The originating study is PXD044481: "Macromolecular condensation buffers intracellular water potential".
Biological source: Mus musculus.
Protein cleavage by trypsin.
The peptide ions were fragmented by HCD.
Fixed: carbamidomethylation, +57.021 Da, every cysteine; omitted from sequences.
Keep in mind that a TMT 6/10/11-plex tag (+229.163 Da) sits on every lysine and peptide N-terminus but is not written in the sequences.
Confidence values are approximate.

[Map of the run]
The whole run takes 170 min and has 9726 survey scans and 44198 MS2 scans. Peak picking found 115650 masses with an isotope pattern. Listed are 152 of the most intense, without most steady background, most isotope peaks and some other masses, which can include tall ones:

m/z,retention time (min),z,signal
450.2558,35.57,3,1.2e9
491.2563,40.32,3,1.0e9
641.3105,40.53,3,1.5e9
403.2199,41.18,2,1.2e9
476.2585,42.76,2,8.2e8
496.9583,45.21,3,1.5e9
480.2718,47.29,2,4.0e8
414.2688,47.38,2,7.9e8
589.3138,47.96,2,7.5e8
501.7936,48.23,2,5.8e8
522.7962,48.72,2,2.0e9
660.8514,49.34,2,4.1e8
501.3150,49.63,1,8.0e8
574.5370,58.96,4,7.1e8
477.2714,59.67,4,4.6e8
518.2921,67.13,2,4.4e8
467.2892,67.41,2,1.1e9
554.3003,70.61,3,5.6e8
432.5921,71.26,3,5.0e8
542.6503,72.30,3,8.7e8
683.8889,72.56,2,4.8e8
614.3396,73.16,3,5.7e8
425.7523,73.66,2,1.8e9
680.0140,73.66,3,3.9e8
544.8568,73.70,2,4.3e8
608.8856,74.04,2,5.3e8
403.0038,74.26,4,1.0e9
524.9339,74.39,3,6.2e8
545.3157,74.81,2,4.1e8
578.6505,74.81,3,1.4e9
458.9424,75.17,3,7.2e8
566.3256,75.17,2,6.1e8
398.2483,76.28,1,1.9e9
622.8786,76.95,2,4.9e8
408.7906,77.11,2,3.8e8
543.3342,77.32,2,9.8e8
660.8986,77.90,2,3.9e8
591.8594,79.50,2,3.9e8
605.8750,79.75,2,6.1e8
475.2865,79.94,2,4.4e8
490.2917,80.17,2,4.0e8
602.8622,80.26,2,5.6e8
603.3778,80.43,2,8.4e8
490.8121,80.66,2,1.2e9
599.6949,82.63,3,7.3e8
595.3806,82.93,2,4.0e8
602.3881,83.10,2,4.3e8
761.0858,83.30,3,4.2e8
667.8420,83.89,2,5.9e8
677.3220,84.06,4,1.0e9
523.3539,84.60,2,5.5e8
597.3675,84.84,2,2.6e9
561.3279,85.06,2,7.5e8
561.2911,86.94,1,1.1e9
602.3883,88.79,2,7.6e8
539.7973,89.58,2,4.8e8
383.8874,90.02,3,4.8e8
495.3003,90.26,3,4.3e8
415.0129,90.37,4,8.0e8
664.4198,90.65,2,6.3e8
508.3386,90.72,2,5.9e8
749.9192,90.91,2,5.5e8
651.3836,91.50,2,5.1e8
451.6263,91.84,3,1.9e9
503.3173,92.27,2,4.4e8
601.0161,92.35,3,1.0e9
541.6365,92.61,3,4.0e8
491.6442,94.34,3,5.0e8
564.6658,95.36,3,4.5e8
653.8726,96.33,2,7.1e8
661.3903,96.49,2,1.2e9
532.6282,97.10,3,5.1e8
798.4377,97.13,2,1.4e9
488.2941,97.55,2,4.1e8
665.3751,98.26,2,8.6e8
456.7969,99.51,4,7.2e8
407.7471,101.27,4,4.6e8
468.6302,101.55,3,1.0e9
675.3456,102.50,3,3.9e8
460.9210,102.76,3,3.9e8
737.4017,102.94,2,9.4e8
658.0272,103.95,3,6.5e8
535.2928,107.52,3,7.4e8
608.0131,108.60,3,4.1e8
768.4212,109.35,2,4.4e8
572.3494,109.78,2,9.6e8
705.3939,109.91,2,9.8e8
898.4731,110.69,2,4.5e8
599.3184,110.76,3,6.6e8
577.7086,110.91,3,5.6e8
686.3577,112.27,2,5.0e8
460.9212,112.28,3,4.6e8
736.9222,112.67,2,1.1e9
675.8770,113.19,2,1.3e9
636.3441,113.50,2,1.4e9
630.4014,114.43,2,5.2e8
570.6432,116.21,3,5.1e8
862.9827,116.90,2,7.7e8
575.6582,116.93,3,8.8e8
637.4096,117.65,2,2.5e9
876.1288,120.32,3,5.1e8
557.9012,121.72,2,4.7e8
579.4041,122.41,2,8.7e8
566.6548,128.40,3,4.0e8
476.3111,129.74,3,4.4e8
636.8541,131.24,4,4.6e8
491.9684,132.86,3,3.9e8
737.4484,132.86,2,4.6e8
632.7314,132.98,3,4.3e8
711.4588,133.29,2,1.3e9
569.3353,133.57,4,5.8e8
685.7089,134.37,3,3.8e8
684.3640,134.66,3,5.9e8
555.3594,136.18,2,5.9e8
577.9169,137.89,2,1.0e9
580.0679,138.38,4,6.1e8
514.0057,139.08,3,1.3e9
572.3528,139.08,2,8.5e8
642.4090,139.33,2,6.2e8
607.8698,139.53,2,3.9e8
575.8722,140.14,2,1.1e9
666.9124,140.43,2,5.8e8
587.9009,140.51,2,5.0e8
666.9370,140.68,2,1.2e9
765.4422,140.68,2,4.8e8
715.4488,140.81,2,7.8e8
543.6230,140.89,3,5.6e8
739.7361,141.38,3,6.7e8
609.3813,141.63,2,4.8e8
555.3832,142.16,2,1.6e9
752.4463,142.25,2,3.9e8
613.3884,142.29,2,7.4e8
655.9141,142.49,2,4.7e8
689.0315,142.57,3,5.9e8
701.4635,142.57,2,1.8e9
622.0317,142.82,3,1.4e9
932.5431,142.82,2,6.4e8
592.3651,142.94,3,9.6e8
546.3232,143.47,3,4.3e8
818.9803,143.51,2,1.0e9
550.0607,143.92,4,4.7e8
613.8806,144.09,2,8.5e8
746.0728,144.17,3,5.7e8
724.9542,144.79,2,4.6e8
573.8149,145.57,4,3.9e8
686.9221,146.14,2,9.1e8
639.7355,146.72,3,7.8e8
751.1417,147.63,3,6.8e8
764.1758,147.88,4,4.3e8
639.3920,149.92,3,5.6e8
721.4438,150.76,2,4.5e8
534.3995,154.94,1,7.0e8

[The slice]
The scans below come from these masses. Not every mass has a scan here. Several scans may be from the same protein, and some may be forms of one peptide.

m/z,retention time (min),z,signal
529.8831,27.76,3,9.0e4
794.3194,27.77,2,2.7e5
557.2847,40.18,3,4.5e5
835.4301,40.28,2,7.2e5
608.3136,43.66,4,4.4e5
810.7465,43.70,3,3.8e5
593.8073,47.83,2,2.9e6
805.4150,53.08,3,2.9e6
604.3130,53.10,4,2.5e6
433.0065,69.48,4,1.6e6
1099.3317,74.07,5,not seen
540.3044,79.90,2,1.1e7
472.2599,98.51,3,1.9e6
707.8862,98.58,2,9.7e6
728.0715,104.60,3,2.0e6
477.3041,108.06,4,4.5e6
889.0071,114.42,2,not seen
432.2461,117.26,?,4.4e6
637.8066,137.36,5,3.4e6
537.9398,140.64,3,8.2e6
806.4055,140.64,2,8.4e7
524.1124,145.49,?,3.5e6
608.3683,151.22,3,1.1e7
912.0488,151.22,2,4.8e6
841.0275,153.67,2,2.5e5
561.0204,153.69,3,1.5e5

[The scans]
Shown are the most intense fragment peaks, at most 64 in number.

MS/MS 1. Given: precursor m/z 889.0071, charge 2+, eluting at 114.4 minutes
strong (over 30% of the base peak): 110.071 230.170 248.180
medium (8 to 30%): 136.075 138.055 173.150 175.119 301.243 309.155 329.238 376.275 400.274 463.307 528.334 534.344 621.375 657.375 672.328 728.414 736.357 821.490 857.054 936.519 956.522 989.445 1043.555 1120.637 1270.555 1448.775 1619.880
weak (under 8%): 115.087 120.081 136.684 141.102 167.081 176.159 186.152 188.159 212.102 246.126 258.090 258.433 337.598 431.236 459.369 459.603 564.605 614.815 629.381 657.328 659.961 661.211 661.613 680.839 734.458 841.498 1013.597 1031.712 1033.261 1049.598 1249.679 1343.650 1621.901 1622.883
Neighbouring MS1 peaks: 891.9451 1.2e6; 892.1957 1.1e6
Peak labels:
- y1 +K, 376.275
- y2 +S, 463.307
- y3 +A, 534.344
- y4 +S, 621.375
- y5 +L, 734.458
- y6 +S, 821.490
- y7 +D, 936.519
- y8 +I, 1049.598
- y9 +A, 1120.637
- y10 +E, 1249.679
- y12 +AQ, 1448.775
- b1 +V, 329.238
- b2 +A, 400.274
- b3 +Q, 528.334
- b4 +E, 657.375
- b5 +A, 728.414
- b6 +I, 841.498
- b7 +D, 956.522
- b8 +S, 1043.555
- a1, 301.243
- a4, 629.381
- tag ion, 230.170
What it could be: {"VAQEAIDSLSASK": "99%"}
Protein: Dual serine/threonine and tyrosine protein kinase (Dstyk, Q6XUX1)

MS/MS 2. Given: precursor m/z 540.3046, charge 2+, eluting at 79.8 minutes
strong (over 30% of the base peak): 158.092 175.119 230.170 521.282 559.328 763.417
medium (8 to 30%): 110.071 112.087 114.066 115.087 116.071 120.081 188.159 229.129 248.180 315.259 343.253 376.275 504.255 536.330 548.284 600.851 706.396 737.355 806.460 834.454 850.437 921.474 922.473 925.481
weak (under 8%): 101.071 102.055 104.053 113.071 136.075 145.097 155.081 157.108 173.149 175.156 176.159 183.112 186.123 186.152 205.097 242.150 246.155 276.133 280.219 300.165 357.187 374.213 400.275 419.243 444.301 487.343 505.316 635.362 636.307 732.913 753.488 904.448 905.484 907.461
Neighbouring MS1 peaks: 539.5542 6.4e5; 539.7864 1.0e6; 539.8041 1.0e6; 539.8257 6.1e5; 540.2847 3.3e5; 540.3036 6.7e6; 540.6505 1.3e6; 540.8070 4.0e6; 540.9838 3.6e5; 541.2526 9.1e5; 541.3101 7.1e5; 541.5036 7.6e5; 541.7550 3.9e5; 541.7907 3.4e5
Peak labels:
- y1 +R, 175.119
- y2 +A, 246.155
- y4 +GA, 374.213
- y5 +F, 521.282
- y6 +D, 636.307
- y7 +T, 737.355
- b1 +L, 343.253
- b2 +T, 444.301
- b3 +D, 559.328
- b4 +F, 706.396
- b5 +G, 763.417
- b6 +A, 834.454
- b7 +A, 905.484
- y1-H2O, 157.108
- y1-NH3, 158.092
- y2-NH3, 229.129
- y3-NH3, 300.165
- y4-NH3, 357.187
- y5-NH3, 504.255
- a1, 315.259
- a6, 806.460
- int FG, 205.097
- int FGA, 276.133
- Imm-R-NH3, 112.087
- Imm-F, 120.081
- tag ion, 230.170
What it could be: {"LTDFGAAR": "99%"}
Protein: Serine/threonine-protein kinase TBK1 (Tbk1, Q9WUN2)

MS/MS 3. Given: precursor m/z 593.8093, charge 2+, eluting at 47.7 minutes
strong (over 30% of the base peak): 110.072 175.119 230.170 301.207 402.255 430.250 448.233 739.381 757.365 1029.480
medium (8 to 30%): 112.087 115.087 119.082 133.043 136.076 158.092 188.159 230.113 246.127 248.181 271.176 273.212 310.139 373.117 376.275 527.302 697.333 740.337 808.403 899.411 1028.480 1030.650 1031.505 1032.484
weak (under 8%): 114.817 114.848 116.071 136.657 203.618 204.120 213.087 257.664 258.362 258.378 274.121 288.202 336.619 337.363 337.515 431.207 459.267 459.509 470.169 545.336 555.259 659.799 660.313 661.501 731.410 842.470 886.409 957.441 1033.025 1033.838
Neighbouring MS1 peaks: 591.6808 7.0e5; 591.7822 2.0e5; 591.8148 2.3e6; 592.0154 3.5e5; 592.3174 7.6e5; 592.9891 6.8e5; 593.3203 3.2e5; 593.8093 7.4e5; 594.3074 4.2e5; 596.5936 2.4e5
Peak labels:
- y1 +R, 175.119
- y2 +L, 288.202
- y3 +C, 448.233
- y5 +PD, 660.313
- y6 +P, 757.365
- y7 +E, 886.409
- b1 +A, 301.207
- b2 +E, 430.250
- b3 +P, 527.302
- b5 +PD, 739.381
- b6 +C, 899.411
- y1-NH3, 158.092
- y2-NH3, 271.176
- y3-NH3, 431.207
- y6-NH3, 740.337
- a1, 273.212
- a2, 402.255
- int PD, 213.087
- int CL-CO, 246.127
- int CL, 274.121
- int PPD, 310.139
- int PDC, 373.117
- int PPDC, 470.169
- Imm-R-NH3, 112.087
- Imm-C(cam), 133.043
- tag ion, 230.170
What it could be: {"AEPPDCLR": "99%"}
Protein: Maestro heat-like repeat-containing protein family member 1 (Mroh1, E0CZ22)

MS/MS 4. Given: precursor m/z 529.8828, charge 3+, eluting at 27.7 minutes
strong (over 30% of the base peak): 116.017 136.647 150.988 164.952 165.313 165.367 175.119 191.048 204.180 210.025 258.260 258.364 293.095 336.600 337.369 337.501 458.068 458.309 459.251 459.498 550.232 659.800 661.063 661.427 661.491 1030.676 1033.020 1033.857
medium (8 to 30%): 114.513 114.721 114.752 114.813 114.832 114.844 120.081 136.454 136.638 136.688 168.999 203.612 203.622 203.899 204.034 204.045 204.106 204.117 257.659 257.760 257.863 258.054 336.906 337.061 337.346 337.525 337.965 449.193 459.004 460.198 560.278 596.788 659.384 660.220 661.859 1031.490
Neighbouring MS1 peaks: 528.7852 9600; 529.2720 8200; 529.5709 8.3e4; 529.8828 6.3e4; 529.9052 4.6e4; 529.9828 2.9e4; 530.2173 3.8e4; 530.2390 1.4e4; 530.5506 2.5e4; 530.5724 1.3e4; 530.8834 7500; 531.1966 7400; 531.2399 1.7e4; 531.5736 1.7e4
Peak labels:
- y1 +R, 175.119
- y4 +GCG, 449.193
- b2 +CC, 550.232
What it could be: {"CCMENSQGCGR": "90%"}
Protein: Tetraspanin-9 (Tspan9, Q8BJU2)

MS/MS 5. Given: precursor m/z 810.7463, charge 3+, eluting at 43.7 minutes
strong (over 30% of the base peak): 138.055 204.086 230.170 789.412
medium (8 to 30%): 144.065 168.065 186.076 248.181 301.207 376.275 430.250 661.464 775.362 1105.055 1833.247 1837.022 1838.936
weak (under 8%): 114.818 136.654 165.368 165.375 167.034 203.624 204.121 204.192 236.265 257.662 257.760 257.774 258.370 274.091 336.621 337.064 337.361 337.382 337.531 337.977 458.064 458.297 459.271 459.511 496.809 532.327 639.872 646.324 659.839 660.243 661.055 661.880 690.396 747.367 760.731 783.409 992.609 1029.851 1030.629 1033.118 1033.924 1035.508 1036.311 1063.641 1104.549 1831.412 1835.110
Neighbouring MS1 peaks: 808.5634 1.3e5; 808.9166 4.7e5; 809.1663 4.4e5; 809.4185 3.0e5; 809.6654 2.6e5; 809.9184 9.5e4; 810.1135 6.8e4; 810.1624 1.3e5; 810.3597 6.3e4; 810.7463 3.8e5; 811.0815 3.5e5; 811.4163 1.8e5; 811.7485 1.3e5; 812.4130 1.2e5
Peak labels:
- y1 +K, 376.275
- y5, 992.609
- y5²⁺, 496.809
- y6 +A, 1063.641
- y6²⁺, 532.327
- y8²⁺ +SQ, 639.872
- y9²⁺ +T, 690.396
- b1 +A, 301.207
- b2 +E, 430.250
- b4 +SE, 646.324
- b5 +E, 775.362
- a5, 747.367
- p-CH4SO³⁺, 789.412
- tag ion, 230.170
What it could be: {"AESEEM[Oxidation]ETSQAGSKDK": "90%"}
Protein: Heat shock 70 kDa protein 4 (Hspa4, Q61316)

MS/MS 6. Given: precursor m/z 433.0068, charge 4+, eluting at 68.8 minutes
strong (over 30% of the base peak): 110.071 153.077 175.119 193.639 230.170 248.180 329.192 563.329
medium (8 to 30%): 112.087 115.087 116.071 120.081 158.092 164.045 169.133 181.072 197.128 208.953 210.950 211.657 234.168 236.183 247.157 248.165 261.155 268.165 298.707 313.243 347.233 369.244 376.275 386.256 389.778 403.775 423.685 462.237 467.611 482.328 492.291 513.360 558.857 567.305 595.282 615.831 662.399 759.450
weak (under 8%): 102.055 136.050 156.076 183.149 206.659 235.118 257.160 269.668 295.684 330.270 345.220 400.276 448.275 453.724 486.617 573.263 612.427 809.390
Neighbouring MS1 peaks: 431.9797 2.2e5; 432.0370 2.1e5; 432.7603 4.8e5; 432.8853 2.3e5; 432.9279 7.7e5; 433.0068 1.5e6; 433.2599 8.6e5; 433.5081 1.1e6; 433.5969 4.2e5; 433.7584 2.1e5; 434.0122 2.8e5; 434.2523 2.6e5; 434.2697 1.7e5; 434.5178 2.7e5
Peak labels:
- y1 +R, 175.119
- y3 +GP, 329.192
- y5 +ED, 573.263
- y8²⁺ +PPR, 462.237
- y10²⁺ +PL, 567.305
- y11²⁺ +P, 615.831
- b1²⁺ +R, 193.639
- b3²⁺ +LP, 298.707
- b4²⁺ +P, 347.233
- b5²⁺ +L, 403.775
- b8³⁺ +PPR, 386.256
- b10³⁺ +ED, 467.611
- b11³⁺ +G, 486.617
- y1-NH3, 158.092
- y7-NH3, 809.390
- y8-NH3²⁺, 453.724
- b2-NH3, 482.328
- int PPRED, 595.282
- Imm-E, 102.055
- Imm-R-NH3, 112.087
- tag ion, 230.170
What it could be: {"RLPPLPPREDGPR": "99%"}
Protein: Protein CREG1 (Creg1, O88668)

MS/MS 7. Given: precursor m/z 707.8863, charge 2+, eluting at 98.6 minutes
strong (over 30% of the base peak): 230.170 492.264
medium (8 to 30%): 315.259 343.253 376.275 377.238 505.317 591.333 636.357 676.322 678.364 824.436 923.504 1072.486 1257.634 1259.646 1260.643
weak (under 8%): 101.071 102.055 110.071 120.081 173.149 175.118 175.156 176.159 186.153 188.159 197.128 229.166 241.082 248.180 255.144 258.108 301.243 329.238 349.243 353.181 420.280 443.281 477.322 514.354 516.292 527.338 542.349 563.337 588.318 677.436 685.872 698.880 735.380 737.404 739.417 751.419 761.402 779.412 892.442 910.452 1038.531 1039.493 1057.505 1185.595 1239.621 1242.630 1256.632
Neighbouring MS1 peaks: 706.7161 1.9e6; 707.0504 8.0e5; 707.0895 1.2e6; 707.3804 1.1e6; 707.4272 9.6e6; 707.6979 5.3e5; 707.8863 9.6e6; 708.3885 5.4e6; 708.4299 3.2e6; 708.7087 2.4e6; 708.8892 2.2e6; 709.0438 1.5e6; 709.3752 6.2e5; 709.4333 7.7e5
Peak labels:
- y1 +K, 376.275
- y2 +E, 505.317
- y3 +M, 636.357
- y4 +T, 737.404
- y5 +S, 824.436
- y6 +V, 923.504
- y7 +D, 1038.531
- b1 +F, 377.238
- b2 +D, 492.264
- b3 +V, 591.333
- b4 +S, 678.364
- b5 +T, 779.412
- b6 +M, 910.452
- b7 +E, 1039.493
- b5-H2O, 761.402
- b6-H2O, 892.442
- a1, 349.243
- a3, 563.337
- a5, 751.419
- p-H2O²⁺, 698.880
- Imm-E, 102.055
- Imm-F, 120.081
- tag ion, 230.170
What it could be: {"FDVSTMEK": "99%"}
Protein: Transforming growth factor beta-2 proprotein (Tgfb2, P27090)

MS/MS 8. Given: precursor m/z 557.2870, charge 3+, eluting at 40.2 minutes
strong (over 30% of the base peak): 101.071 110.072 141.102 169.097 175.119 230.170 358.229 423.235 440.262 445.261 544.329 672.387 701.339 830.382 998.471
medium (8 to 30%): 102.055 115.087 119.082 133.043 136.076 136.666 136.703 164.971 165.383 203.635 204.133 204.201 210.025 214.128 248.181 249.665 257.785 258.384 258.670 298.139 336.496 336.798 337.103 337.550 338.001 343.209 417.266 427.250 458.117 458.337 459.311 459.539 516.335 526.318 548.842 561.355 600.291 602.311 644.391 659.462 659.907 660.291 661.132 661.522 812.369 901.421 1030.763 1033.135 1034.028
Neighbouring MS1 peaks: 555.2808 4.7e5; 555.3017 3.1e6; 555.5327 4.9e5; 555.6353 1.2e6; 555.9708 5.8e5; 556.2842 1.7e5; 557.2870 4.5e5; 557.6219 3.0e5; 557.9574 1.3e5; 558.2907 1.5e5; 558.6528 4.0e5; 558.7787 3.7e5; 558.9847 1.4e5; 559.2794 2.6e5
Peak labels:
- y1 +R, 175.119
- y3 +PA, 343.209
- y4 +P, 440.262
- y5 +C, 600.291
- y6 +T, 701.339
- y7 +E, 830.382
- y8 +A, 901.421
- y9 +P, 998.471
- b1 +Q, 358.229
- b2 +S, 445.261
- b3 +V, 544.329
- b4 +Q, 672.387
- y4-NH3, 423.235
- y7-H2O, 812.369
- b2-H2O, 427.250
- b3-H2O, 526.318
- a2, 417.266
- a3, 516.335
- a4, 644.391
- int PA-CO, 141.102
- int PA, 169.097
- int PAE, 298.139
- Imm-Q, 101.071
- Imm-E, 102.055
- Imm-C(cam), 133.043
- tag ion, 230.170
What it could be: {"QSVQPAETCPPAR": "99%"}
Protein: Lysine-specific demethylase 5B (Kdm5b, Q80Y84)

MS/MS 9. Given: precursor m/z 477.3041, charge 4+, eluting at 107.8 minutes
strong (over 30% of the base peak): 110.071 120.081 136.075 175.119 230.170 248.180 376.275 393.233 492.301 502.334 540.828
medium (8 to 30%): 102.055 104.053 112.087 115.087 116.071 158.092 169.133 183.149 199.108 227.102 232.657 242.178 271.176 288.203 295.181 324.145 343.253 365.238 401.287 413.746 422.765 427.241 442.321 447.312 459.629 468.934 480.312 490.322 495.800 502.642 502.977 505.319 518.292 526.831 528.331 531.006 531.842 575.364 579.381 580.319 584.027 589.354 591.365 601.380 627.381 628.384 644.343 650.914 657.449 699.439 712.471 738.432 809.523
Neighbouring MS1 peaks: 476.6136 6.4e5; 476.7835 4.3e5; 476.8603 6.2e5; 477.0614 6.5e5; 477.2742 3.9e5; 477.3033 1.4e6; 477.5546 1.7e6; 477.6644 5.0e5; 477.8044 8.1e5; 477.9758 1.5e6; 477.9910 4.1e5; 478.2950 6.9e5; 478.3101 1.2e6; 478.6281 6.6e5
Peak labels:
- y1 +R, 175.119
- y2 +L, 288.203
- y3 +L, 401.287
- y4 +T, 502.334
- y6 +PI, 712.471
- y7 +P, 809.523
- y9²⁺ +PR, 531.842
- b1 +Y, 393.233
- b2 +V, 492.301
- b3 +P, 589.354
- b5²⁺ +VR, 422.765
- b11³⁺, 502.642
- y1-NH3, 158.092
- y2-NH3, 271.176
- y10-NH3²⁺, 601.380
- y11-NH3²⁺, 650.914
- y12-NH3²⁺, 699.439
- b7-NH3²⁺, 540.828
- a1, 365.238
- Imm-R-NH3, 112.087
- Imm-Y, 136.075
- tag ion, 230.170
- b11³⁺ 13C, 502.977
What it could be: {"YVPVRPRPPITLLR": "99%"}
Protein: Histone deacetylase complex subunit SAP130 (Sap130, Q8BIH0)

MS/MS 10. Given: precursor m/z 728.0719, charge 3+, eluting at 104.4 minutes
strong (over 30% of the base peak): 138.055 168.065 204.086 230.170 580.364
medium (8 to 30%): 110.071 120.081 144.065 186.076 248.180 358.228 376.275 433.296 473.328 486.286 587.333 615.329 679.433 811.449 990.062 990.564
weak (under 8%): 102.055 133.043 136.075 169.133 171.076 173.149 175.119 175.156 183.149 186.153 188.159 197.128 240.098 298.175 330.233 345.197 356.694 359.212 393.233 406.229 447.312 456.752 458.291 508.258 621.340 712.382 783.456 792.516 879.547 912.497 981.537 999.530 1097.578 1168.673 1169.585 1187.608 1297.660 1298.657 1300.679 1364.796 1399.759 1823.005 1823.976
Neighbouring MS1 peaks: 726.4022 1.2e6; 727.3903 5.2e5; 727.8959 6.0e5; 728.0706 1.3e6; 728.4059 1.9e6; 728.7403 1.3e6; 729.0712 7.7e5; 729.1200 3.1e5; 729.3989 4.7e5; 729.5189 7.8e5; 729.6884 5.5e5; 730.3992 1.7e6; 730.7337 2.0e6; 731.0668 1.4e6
Peak labels:
- y1 +K, 376.275
- y2 +G, 433.296
- y3 +F, 580.364
- y4 +V, 679.433
- y5 +L, 792.516
- y6 +S, 879.547
- y9 +TST, 1168.673
- y11 +PV, 1364.796
- b1 +Q, 358.228
- b2 +Q, 486.286
- b3 +E, 615.329
- b4 +P, 712.382
- b5 +V, 811.449
- b6 +T, 912.497
- b7 +S, 999.530
- b9 +TS, 1187.608
- b11 +LV, 1399.759
- a1, 330.233
- a2, 458.291
- a3, 587.333
- a5, 783.456
- oxonium HexNAc fragment, 138.055
- oxonium HexNAc fragment, 144.065
- oxonium HexNAc-2H2O, 168.065
- oxonium HexNAc-H2O, 186.076
- oxonium HexNAc, 204.086
- Y0²⁺, 990.062
- int PV-CO, 169.133
- int PV, 197.128
- int PVT, 298.175
- Imm-E, 102.055
- Imm-F, 120.081
- tag ion, 230.170
- Y0²⁺ 13C, 990.564
What it could be: {"QQEPVTSTSLVFGK and O-linked sugar of composition HexNAc1 (+203.079 Da), position not fixed by the fragments": "90%"}
Protein: Nuclear pore complex protein Nup153 (Nup153, E9Q3G8)

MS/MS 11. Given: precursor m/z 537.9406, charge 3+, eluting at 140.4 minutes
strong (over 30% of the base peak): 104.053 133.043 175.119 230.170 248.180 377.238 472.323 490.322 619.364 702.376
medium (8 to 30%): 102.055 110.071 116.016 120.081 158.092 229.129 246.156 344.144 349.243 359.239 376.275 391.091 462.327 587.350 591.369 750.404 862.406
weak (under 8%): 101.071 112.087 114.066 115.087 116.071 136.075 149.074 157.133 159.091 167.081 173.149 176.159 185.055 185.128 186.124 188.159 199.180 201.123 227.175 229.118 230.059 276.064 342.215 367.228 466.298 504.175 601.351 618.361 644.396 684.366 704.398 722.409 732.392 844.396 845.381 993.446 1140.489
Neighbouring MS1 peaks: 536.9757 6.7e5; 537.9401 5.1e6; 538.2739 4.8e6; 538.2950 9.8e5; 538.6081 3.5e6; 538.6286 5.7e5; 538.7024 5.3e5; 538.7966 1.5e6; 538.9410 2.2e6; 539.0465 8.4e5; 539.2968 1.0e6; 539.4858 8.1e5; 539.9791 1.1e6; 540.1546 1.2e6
Peak labels:
- y1 +R, 175.119
- y2 +A, 246.156
- y3 +L, 359.239
- y4 +L, 472.323
- y5 +D, 587.350
- y6 +D, 702.376
- y7 +C, 862.406
- y8 +M, 993.446
- b1 +F, 377.238
- b2 +L, 490.322
- b3 +E, 619.364
- b4 +M, 750.404
- b7 +CDD, 1140.489
- y1-NH3, 158.092
- y2-NH3, 229.129
- y3-NH3, 342.215
- y6-H2O, 684.366
- y7-H2O, 844.396
- y7-NH3, 845.381
- b3-H2O, 601.351
- b4-H2O, 732.392
- a1, 349.243
- a2, 462.327
- a3, 591.369
- a4, 722.409
- int LA-CO, 157.133
- int LA, 185.128
- int LL-CO, 199.180
- int DL-CO, 201.123
- int LL, 227.175
- int DL, 229.118
- int CD, 276.064
- int DDL, 344.144
- int CDD, 391.091
- int CDDL, 504.175
- Imm-E, 102.055
- Imm-M, 104.053
- Imm-R-NH3, 112.087
- Imm-F, 120.081
- Imm-C(cam), 133.043
- tag ion, 230.170
What it could be: {"FLEMCDDLLAR": "99%"}
Protein: Heat shock 70 kDa protein 4 (Hspa4, Q61316)

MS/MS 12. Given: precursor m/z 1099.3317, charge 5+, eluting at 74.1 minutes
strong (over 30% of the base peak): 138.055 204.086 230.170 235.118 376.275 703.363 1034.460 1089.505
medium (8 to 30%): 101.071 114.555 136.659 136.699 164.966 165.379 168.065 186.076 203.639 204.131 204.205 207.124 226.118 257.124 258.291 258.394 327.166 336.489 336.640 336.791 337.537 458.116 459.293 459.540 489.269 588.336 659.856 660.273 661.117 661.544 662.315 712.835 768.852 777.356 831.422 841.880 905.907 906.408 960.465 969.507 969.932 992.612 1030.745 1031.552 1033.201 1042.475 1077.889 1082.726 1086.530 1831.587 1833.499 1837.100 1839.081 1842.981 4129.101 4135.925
Peak labels:
- y1 +K, 376.275
- y5, 992.612
- b2 +MQ, 489.269
- b3 +V, 588.336
- b4 +D, 703.363
- b5 +Q, 831.422
- b6 +E, 960.465
- b7 +E, 1089.505
- b9²⁺ +PH, 662.315
- b10²⁺ +T, 712.835
- b11²⁺ +E, 777.356
- b12²⁺ +E, 841.880
- b13²⁺ +Q, 905.907
- b14²⁺ +Q, 969.932
- b15²⁺ +Q[Deamidated], 1034.460
- y4-H2O²⁺, 459.293
- int QAG, 257.124
- int PQT, 327.166
- Imm-Q, 101.071
- tag ion, 230.170
- b13²⁺ 13C, 906.408
What it could be: {"MQVDQEEPHTEEQQQ[Deamidated]QPQTPAENKAESEEM[Oxidation]ETSQAGSKDK as its M+2 isotope": "30%", "MQVDQEEPHTEEQQQQPQTPAENKAESEEM[Oxidation]ETSQAGSKDK as its M+3 isotope": "30%", "MQVDQEEPHTEEQQQQPQTPAEN[Deamidated]KAESEEM[Oxidation]ETSQAGSKDK as its M+2 isotope": "10%", "MQVDQEEPHTEEQQQQP[Oxidation]QTPAENKAESEEMETSQAGSKDK as its M+3 isotope": "5%"}
Protein: Heat shock 70 kDa protein 4 (Hspa4, Q61316), if the peptide is right

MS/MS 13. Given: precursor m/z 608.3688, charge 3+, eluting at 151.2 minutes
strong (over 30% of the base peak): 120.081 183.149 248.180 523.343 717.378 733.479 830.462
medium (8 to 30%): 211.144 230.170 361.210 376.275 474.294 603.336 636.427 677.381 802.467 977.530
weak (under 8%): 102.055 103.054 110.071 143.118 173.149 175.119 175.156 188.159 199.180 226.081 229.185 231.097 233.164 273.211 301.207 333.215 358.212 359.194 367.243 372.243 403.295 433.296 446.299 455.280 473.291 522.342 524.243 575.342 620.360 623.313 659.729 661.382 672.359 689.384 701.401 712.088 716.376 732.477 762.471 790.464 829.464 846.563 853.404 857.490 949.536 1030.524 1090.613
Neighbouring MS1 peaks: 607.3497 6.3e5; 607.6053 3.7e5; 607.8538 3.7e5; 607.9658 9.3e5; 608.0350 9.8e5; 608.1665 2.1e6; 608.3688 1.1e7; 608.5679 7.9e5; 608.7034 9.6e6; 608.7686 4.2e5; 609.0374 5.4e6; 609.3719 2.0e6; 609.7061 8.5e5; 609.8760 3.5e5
Peak labels:
- y1 +K, 376.275
- y2 +F, 523.343
- y3 +L, 636.427
- y4 +P, 733.479
- y4²⁺, 367.243
- y5 +L, 846.563
- b1 +M, 361.210
- b2 +L, 474.294
- b3 +E, 603.336
- b4 +N, 717.378
- b5 +I, 830.462
- b6 +F, 977.530
- b7 +L, 1090.613
- a1, 333.215
- a2, 446.299
- a3, 575.342
- a4, 689.384
- a5, 802.467
- a6, 949.536
- int LP-CO, 183.149
- int LP, 211.144
- int FLP, 358.212
- Imm-E, 102.055
- Imm-F, 120.081
- tag ion, 230.170
What it could be: {"MLENIFLPLFK": "99%"}
Protein: AMP deaminase 3 (Ampd3, O08739)

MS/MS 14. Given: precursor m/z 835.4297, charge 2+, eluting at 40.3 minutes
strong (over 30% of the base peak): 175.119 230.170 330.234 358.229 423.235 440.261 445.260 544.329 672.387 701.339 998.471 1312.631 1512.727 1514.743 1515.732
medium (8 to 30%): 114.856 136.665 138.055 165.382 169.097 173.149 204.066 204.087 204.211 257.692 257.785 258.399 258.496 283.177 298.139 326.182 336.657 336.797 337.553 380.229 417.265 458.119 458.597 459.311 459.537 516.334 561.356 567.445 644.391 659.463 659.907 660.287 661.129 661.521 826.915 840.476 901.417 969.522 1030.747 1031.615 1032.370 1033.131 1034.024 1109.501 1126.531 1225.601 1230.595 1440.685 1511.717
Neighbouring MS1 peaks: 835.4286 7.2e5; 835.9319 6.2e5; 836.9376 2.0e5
The same neutral mass as scan 8, in a different charge state and at about the same time. Recurring here: that scan's b2, b3, b4, y1, y4, y6, y8 and y9.
Peak labels:
- y1 +R, 175.119
- y4 +PPA, 440.261
- y6 +TC, 701.339
- y8 +AE, 901.417
- y9 +P, 998.471
- y10 +Q, 1126.531
- y11 +V, 1225.601
- y12 +S, 1312.631
- b1 +Q, 358.229
- b2 +S, 445.260
- b3 +V, 544.329
- b4 +Q, 672.387
- b6 +PA, 840.476
- b7 +E, 969.522
- b9 +TC, 1230.595
- y3-NH3, 326.182
- y4-NH3, 423.235
- y10-NH3, 1109.501
- a1, 330.234
- a2, 417.265
- a3, 516.334
- a4, 644.391
- p-NH3²⁺, 826.915
- int PA, 169.097
- int PAE, 298.139
- tag ion, 230.170
What it could be: {"QSVQPAETCPPAR": "99%"}
Protein: Lysine-specific demethylase 5B (Kdm5b, Q80Y84)

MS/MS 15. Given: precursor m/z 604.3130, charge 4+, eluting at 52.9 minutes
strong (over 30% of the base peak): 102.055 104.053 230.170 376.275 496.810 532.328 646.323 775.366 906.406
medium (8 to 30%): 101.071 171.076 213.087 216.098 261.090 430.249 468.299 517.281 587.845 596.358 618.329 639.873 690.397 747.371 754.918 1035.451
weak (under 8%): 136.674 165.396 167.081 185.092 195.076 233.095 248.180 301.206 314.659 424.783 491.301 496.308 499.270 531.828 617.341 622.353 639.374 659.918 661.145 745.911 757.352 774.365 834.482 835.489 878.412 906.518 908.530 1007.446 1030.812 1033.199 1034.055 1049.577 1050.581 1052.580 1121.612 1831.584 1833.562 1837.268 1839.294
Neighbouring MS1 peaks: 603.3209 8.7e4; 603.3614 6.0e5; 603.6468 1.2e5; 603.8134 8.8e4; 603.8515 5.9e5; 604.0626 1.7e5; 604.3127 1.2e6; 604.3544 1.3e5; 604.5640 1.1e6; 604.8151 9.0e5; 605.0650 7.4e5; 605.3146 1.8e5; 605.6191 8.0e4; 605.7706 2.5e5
Relative to scan 5, this peptide measures about 15.99 Da lighter. Recurring here: scan 5's b2, b4, b5, y1, y5²⁺, y6²⁺, y8²⁺ and y9²⁺.
Peak labels:
- y1 +K, 376.275
- y2 +D, 491.301
- y3²⁺ +K, 424.783
- y4²⁺ +S, 468.299
- y5²⁺ +G, 496.810
- y6²⁺ +A, 532.328
- y7²⁺ +Q, 596.358
- y8²⁺ +S, 639.873
- y9²⁺ +T, 690.397
- y10²⁺ +E, 754.918
- b1 +A, 301.206
- b2 +E, 430.249
- b3 +S, 517.281
- b4 +E, 646.323
- b5 +E, 775.366
- b6 +M, 906.406
- b7 +E, 1035.451
- y7-NH3²⁺, 587.845
- y10-H2O²⁺, 745.911
- b3-H2O, 499.270
- b5-H2O, 757.352
- a4, 618.329
- a5, 747.371
- a6, 878.412
- int SQ, 216.098
- int EM-CO, 233.095
- int EM, 261.090
- int GSKD, 617.341
- Imm-Q, 101.071
- Imm-E, 102.055
- Imm-M, 104.053
- tag ion, 230.170
What it could be: {"AESEEMETSQAGSKDK": "99%"}
Protein: Heat shock 70 kDa protein 4 (Hspa4, Q61316)

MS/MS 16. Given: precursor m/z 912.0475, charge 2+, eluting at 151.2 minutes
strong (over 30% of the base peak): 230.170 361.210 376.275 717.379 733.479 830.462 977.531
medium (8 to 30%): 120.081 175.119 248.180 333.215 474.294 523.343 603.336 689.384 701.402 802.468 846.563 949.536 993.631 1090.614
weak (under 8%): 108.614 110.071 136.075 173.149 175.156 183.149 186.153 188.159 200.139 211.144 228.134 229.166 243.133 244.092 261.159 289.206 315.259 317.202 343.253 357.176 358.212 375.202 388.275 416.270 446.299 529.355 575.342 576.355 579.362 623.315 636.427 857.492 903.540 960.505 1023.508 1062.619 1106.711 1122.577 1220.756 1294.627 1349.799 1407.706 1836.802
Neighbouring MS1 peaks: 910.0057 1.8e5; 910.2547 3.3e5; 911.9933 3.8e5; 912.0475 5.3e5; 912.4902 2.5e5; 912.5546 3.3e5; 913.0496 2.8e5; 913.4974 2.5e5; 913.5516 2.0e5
Same neutral mass as scan 13, in a different charge state and at about the same time. The peaks in common include that scan's b5, b6, b7, y1, y2, y3, y4 and y5.
Peak labels:
- y1 +K, 376.275
- y2 +F, 523.343
- y3 +L, 636.427
- y4 +P, 733.479
- y5 +L, 846.563
- y6 +F, 993.631
- y7 +I, 1106.711
- y8 +N, 1220.756
- y9 +E, 1349.799
- b1 +M, 361.210
- b2 +L, 474.294
- b3 +E, 603.336
- b4 +N, 717.379
- b5 +I, 830.462
- b6 +F, 977.531
- b7 +L, 1090.614
- b6-NH3, 960.505
- a1, 333.215
- a2, 446.299
- a3, 575.342
- a4, 689.384
- a5, 802.468
- a6, 949.536
- a7, 1062.619
- p-NH3²⁺, 903.540
- int LP-CO, 183.149
- int NI-CO, 200.139
- int LP, 211.144
- int NI, 228.134
- int LE, 243.133
- int EN, 244.092
- int IF, 261.159
- int LEN, 357.176
- int FLP, 358.212
- int NIF, 375.202
- Imm-F, 120.081
- tag ion, 230.170
What it could be: {"MLENIFLPLFK": "99%"}
Protein: AMP deaminase 3 (Ampd3, O08739)
Likely also present: SVLGDVGITEVFSDR, 2+, precursor 911.99. Ions: y1 175.119, b2 416.270, b3 529.355, y5 623.315, b5 701.402, b7 857.492, y9 1023.508, y10 1122.577, y12 1294.627, y13 1407.706

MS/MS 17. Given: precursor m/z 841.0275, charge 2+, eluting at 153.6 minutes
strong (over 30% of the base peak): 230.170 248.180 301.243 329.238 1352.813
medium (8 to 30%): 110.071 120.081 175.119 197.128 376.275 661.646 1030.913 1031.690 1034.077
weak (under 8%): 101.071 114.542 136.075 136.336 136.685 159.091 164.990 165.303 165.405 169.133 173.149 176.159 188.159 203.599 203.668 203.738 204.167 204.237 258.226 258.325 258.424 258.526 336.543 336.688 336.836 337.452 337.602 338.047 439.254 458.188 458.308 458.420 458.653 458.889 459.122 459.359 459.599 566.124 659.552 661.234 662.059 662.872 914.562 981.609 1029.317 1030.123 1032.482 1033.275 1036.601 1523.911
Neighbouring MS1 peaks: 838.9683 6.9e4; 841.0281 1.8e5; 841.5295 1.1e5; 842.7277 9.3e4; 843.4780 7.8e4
Peak labels:
- y1 +R, 175.119
- y4 +LVA, 458.308
- y8, 914.562
- y12, 1352.813
- b1 +V, 329.238
- b7, 981.609
- a1, 301.243
- int PVLE, 439.254
- tag ion, 230.170
What it could be: {"VPVLETLIELVAR": "90%"}
Protein: Lysine-specific demethylase 5B (Kdm5b, Q80Y84)

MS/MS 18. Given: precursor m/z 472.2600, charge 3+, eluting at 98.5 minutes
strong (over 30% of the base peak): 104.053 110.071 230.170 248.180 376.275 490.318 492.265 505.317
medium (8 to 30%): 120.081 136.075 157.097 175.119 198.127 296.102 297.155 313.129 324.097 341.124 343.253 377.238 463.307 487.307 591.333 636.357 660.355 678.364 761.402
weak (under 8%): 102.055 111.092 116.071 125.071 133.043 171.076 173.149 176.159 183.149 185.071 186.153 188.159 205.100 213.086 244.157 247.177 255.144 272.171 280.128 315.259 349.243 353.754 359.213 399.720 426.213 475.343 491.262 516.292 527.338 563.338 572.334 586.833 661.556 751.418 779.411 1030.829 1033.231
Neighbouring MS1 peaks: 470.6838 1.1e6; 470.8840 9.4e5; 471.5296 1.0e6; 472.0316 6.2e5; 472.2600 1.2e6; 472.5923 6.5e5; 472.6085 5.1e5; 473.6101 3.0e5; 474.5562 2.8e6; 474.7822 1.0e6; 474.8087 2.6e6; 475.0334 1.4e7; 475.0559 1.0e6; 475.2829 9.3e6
The same neutral mass as scan 7, in a different charge state and at about the same time. The peaks in common include that scan's b1, b2, b3, b4, b5, y1, y2 and y3.
Peak labels:
- y1 +K, 376.275
- y2 +E, 505.317
- y3 +M, 636.357
- b1 +F, 377.238
- b2 +D, 492.265
- b3 +V, 591.333
- b4 +S, 678.364
- b5 +T, 779.411
- y2-H2O, 487.307
- y2-H2O²⁺, 244.157
- b4-H2O, 660.355
- b5-H2O, 761.402
- a1, 349.243
- a3, 563.338
- a5, 751.418
- Imm-E, 102.055
- Imm-M, 104.053
- Imm-F, 120.081
- tag ion, 230.170
What it could be: {"FDVSTMEK": "99%"}
Protein: Transforming growth factor beta-2 proprotein (Tgfb2, P27090)

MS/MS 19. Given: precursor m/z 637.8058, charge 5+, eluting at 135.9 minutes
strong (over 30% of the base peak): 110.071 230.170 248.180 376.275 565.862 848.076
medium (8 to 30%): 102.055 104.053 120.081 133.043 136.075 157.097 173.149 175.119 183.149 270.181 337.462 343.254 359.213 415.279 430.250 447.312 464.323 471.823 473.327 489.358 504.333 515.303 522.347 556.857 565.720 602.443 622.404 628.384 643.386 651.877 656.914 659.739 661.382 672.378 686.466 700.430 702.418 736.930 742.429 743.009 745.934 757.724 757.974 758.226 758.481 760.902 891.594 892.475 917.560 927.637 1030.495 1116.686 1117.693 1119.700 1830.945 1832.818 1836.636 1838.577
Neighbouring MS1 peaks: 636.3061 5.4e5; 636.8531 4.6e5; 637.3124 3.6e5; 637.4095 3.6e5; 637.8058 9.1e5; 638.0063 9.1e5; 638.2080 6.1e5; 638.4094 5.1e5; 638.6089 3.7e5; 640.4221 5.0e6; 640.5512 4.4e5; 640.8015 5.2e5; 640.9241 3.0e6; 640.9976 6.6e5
Peak labels:
- y1 +K, 376.275
- y2 +P, 473.327
- y4 +PK, 927.637
- y4²⁺, 464.323
- y6²⁺ +SK, 686.466
- y7²⁺ +I, 743.009
- y9²⁺ +PI, 848.076
- y9³⁺, 565.720
- y10²⁺ +S, 891.594
- b1 +I, 343.254
- b3²⁺ +KE, 415.279
- b4²⁺ +L, 471.823
- b5²⁺ +T, 522.347
- b6²⁺ +S, 565.862
- b7²⁺ +I, 622.404
- b8²⁺ +C, 702.418
- b9²⁺ +S, 745.934
- b6-H2O²⁺, 556.857
- b9-H2O²⁺, 736.930
- Imm-E, 102.055
- Imm-C(cam), 133.043
- tag ion, 230.170
What it could be: {"IKELTSICSPIISKPKPK": "99%"}
Protein: Heat shock 70 kDa protein 4 (Hspa4, Q61316)

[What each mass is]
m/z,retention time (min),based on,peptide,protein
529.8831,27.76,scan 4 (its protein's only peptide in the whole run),CCMENSQGCGR,Tspan9 (rests on one peptide)
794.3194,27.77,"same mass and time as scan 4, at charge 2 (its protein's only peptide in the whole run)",CCMENSQGCGR,Tspan9 (rests on one peptide)
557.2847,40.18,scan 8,QSVQPAETCPPAR,Kdm5b
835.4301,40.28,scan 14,QSVQPAETCPPAR,Kdm5b
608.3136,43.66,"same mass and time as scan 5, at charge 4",AESEEM[Oxidation]ETSQAGSKDK,Hspa4
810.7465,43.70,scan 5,AESEEM[Oxidation]ETSQAGSKDK,Hspa4
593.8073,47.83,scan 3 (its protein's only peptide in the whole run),AEPPDCLR,Mroh1 (rests on one peptide)
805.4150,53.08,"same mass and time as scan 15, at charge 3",AESEEMETSQAGSKDK,Hspa4
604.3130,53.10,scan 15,AESEEMETSQAGSKDK,Hspa4
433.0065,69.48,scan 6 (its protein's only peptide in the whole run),RLPPLPPREDGPR,Creg1 (rests on one peptide)
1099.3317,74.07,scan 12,MQVDQEEPHTEEQQQ[Deamidated]QPQTPAENKAESEEM[Oxidation]ETSQAGSKDK as its M+2 isotope (only a guess),"Hspa4, if the peptide is right"
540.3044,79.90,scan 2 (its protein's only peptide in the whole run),LTDFGAAR,Tbk1 (rests on one peptide)
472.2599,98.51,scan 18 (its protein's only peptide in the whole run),FDVSTMEK,Tgfb2 (rests on one peptide)
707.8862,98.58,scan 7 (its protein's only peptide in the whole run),FDVSTMEK,Tgfb2 (rests on one peptide)
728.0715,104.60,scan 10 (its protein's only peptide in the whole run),"QQEPVTSTSLVFGK and O-linked sugar of composition HexNAc1 (+203.079 Da), position not fixed by the fragments",Nup153 (rests on one peptide)
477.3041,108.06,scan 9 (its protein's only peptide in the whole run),YVPVRPRPPITLLR,Sap130 (rests on one peptide)
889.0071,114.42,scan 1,VAQEAIDSLSASK,Dstyk
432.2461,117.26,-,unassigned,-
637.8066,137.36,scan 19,IKELTSICSPIISKPKPK,Hspa4
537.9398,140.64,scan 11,FLEMCDDLLAR,Hspa4
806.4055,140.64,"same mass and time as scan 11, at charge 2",FLEMCDDLLAR,Hspa4
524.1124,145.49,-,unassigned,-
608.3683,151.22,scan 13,MLENIFLPLFK,Ampd3
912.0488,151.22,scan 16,MLENIFLPLFK,Ampd3
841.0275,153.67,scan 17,VPVLETLIELVAR,Kdm5b
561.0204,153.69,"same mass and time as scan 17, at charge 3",VPVLETLIELVAR,Kdm5b

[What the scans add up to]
- Scans 5, 11, 15 and 19: 3 peptides of Heat shock 70 kDa protein 4 (Hspa4, Q61316). These scans cover residues 306-316, 546-561 and 773-790 of its 841 residues. Scan 12 may belong here too.
- Scans 8, 14 and 17: 2 peptides of Lysine-specific demethylase 5B (Kdm5b, Q80Y84). These scans cover residues 217-229 and 1033-1045 of its 1544 residues.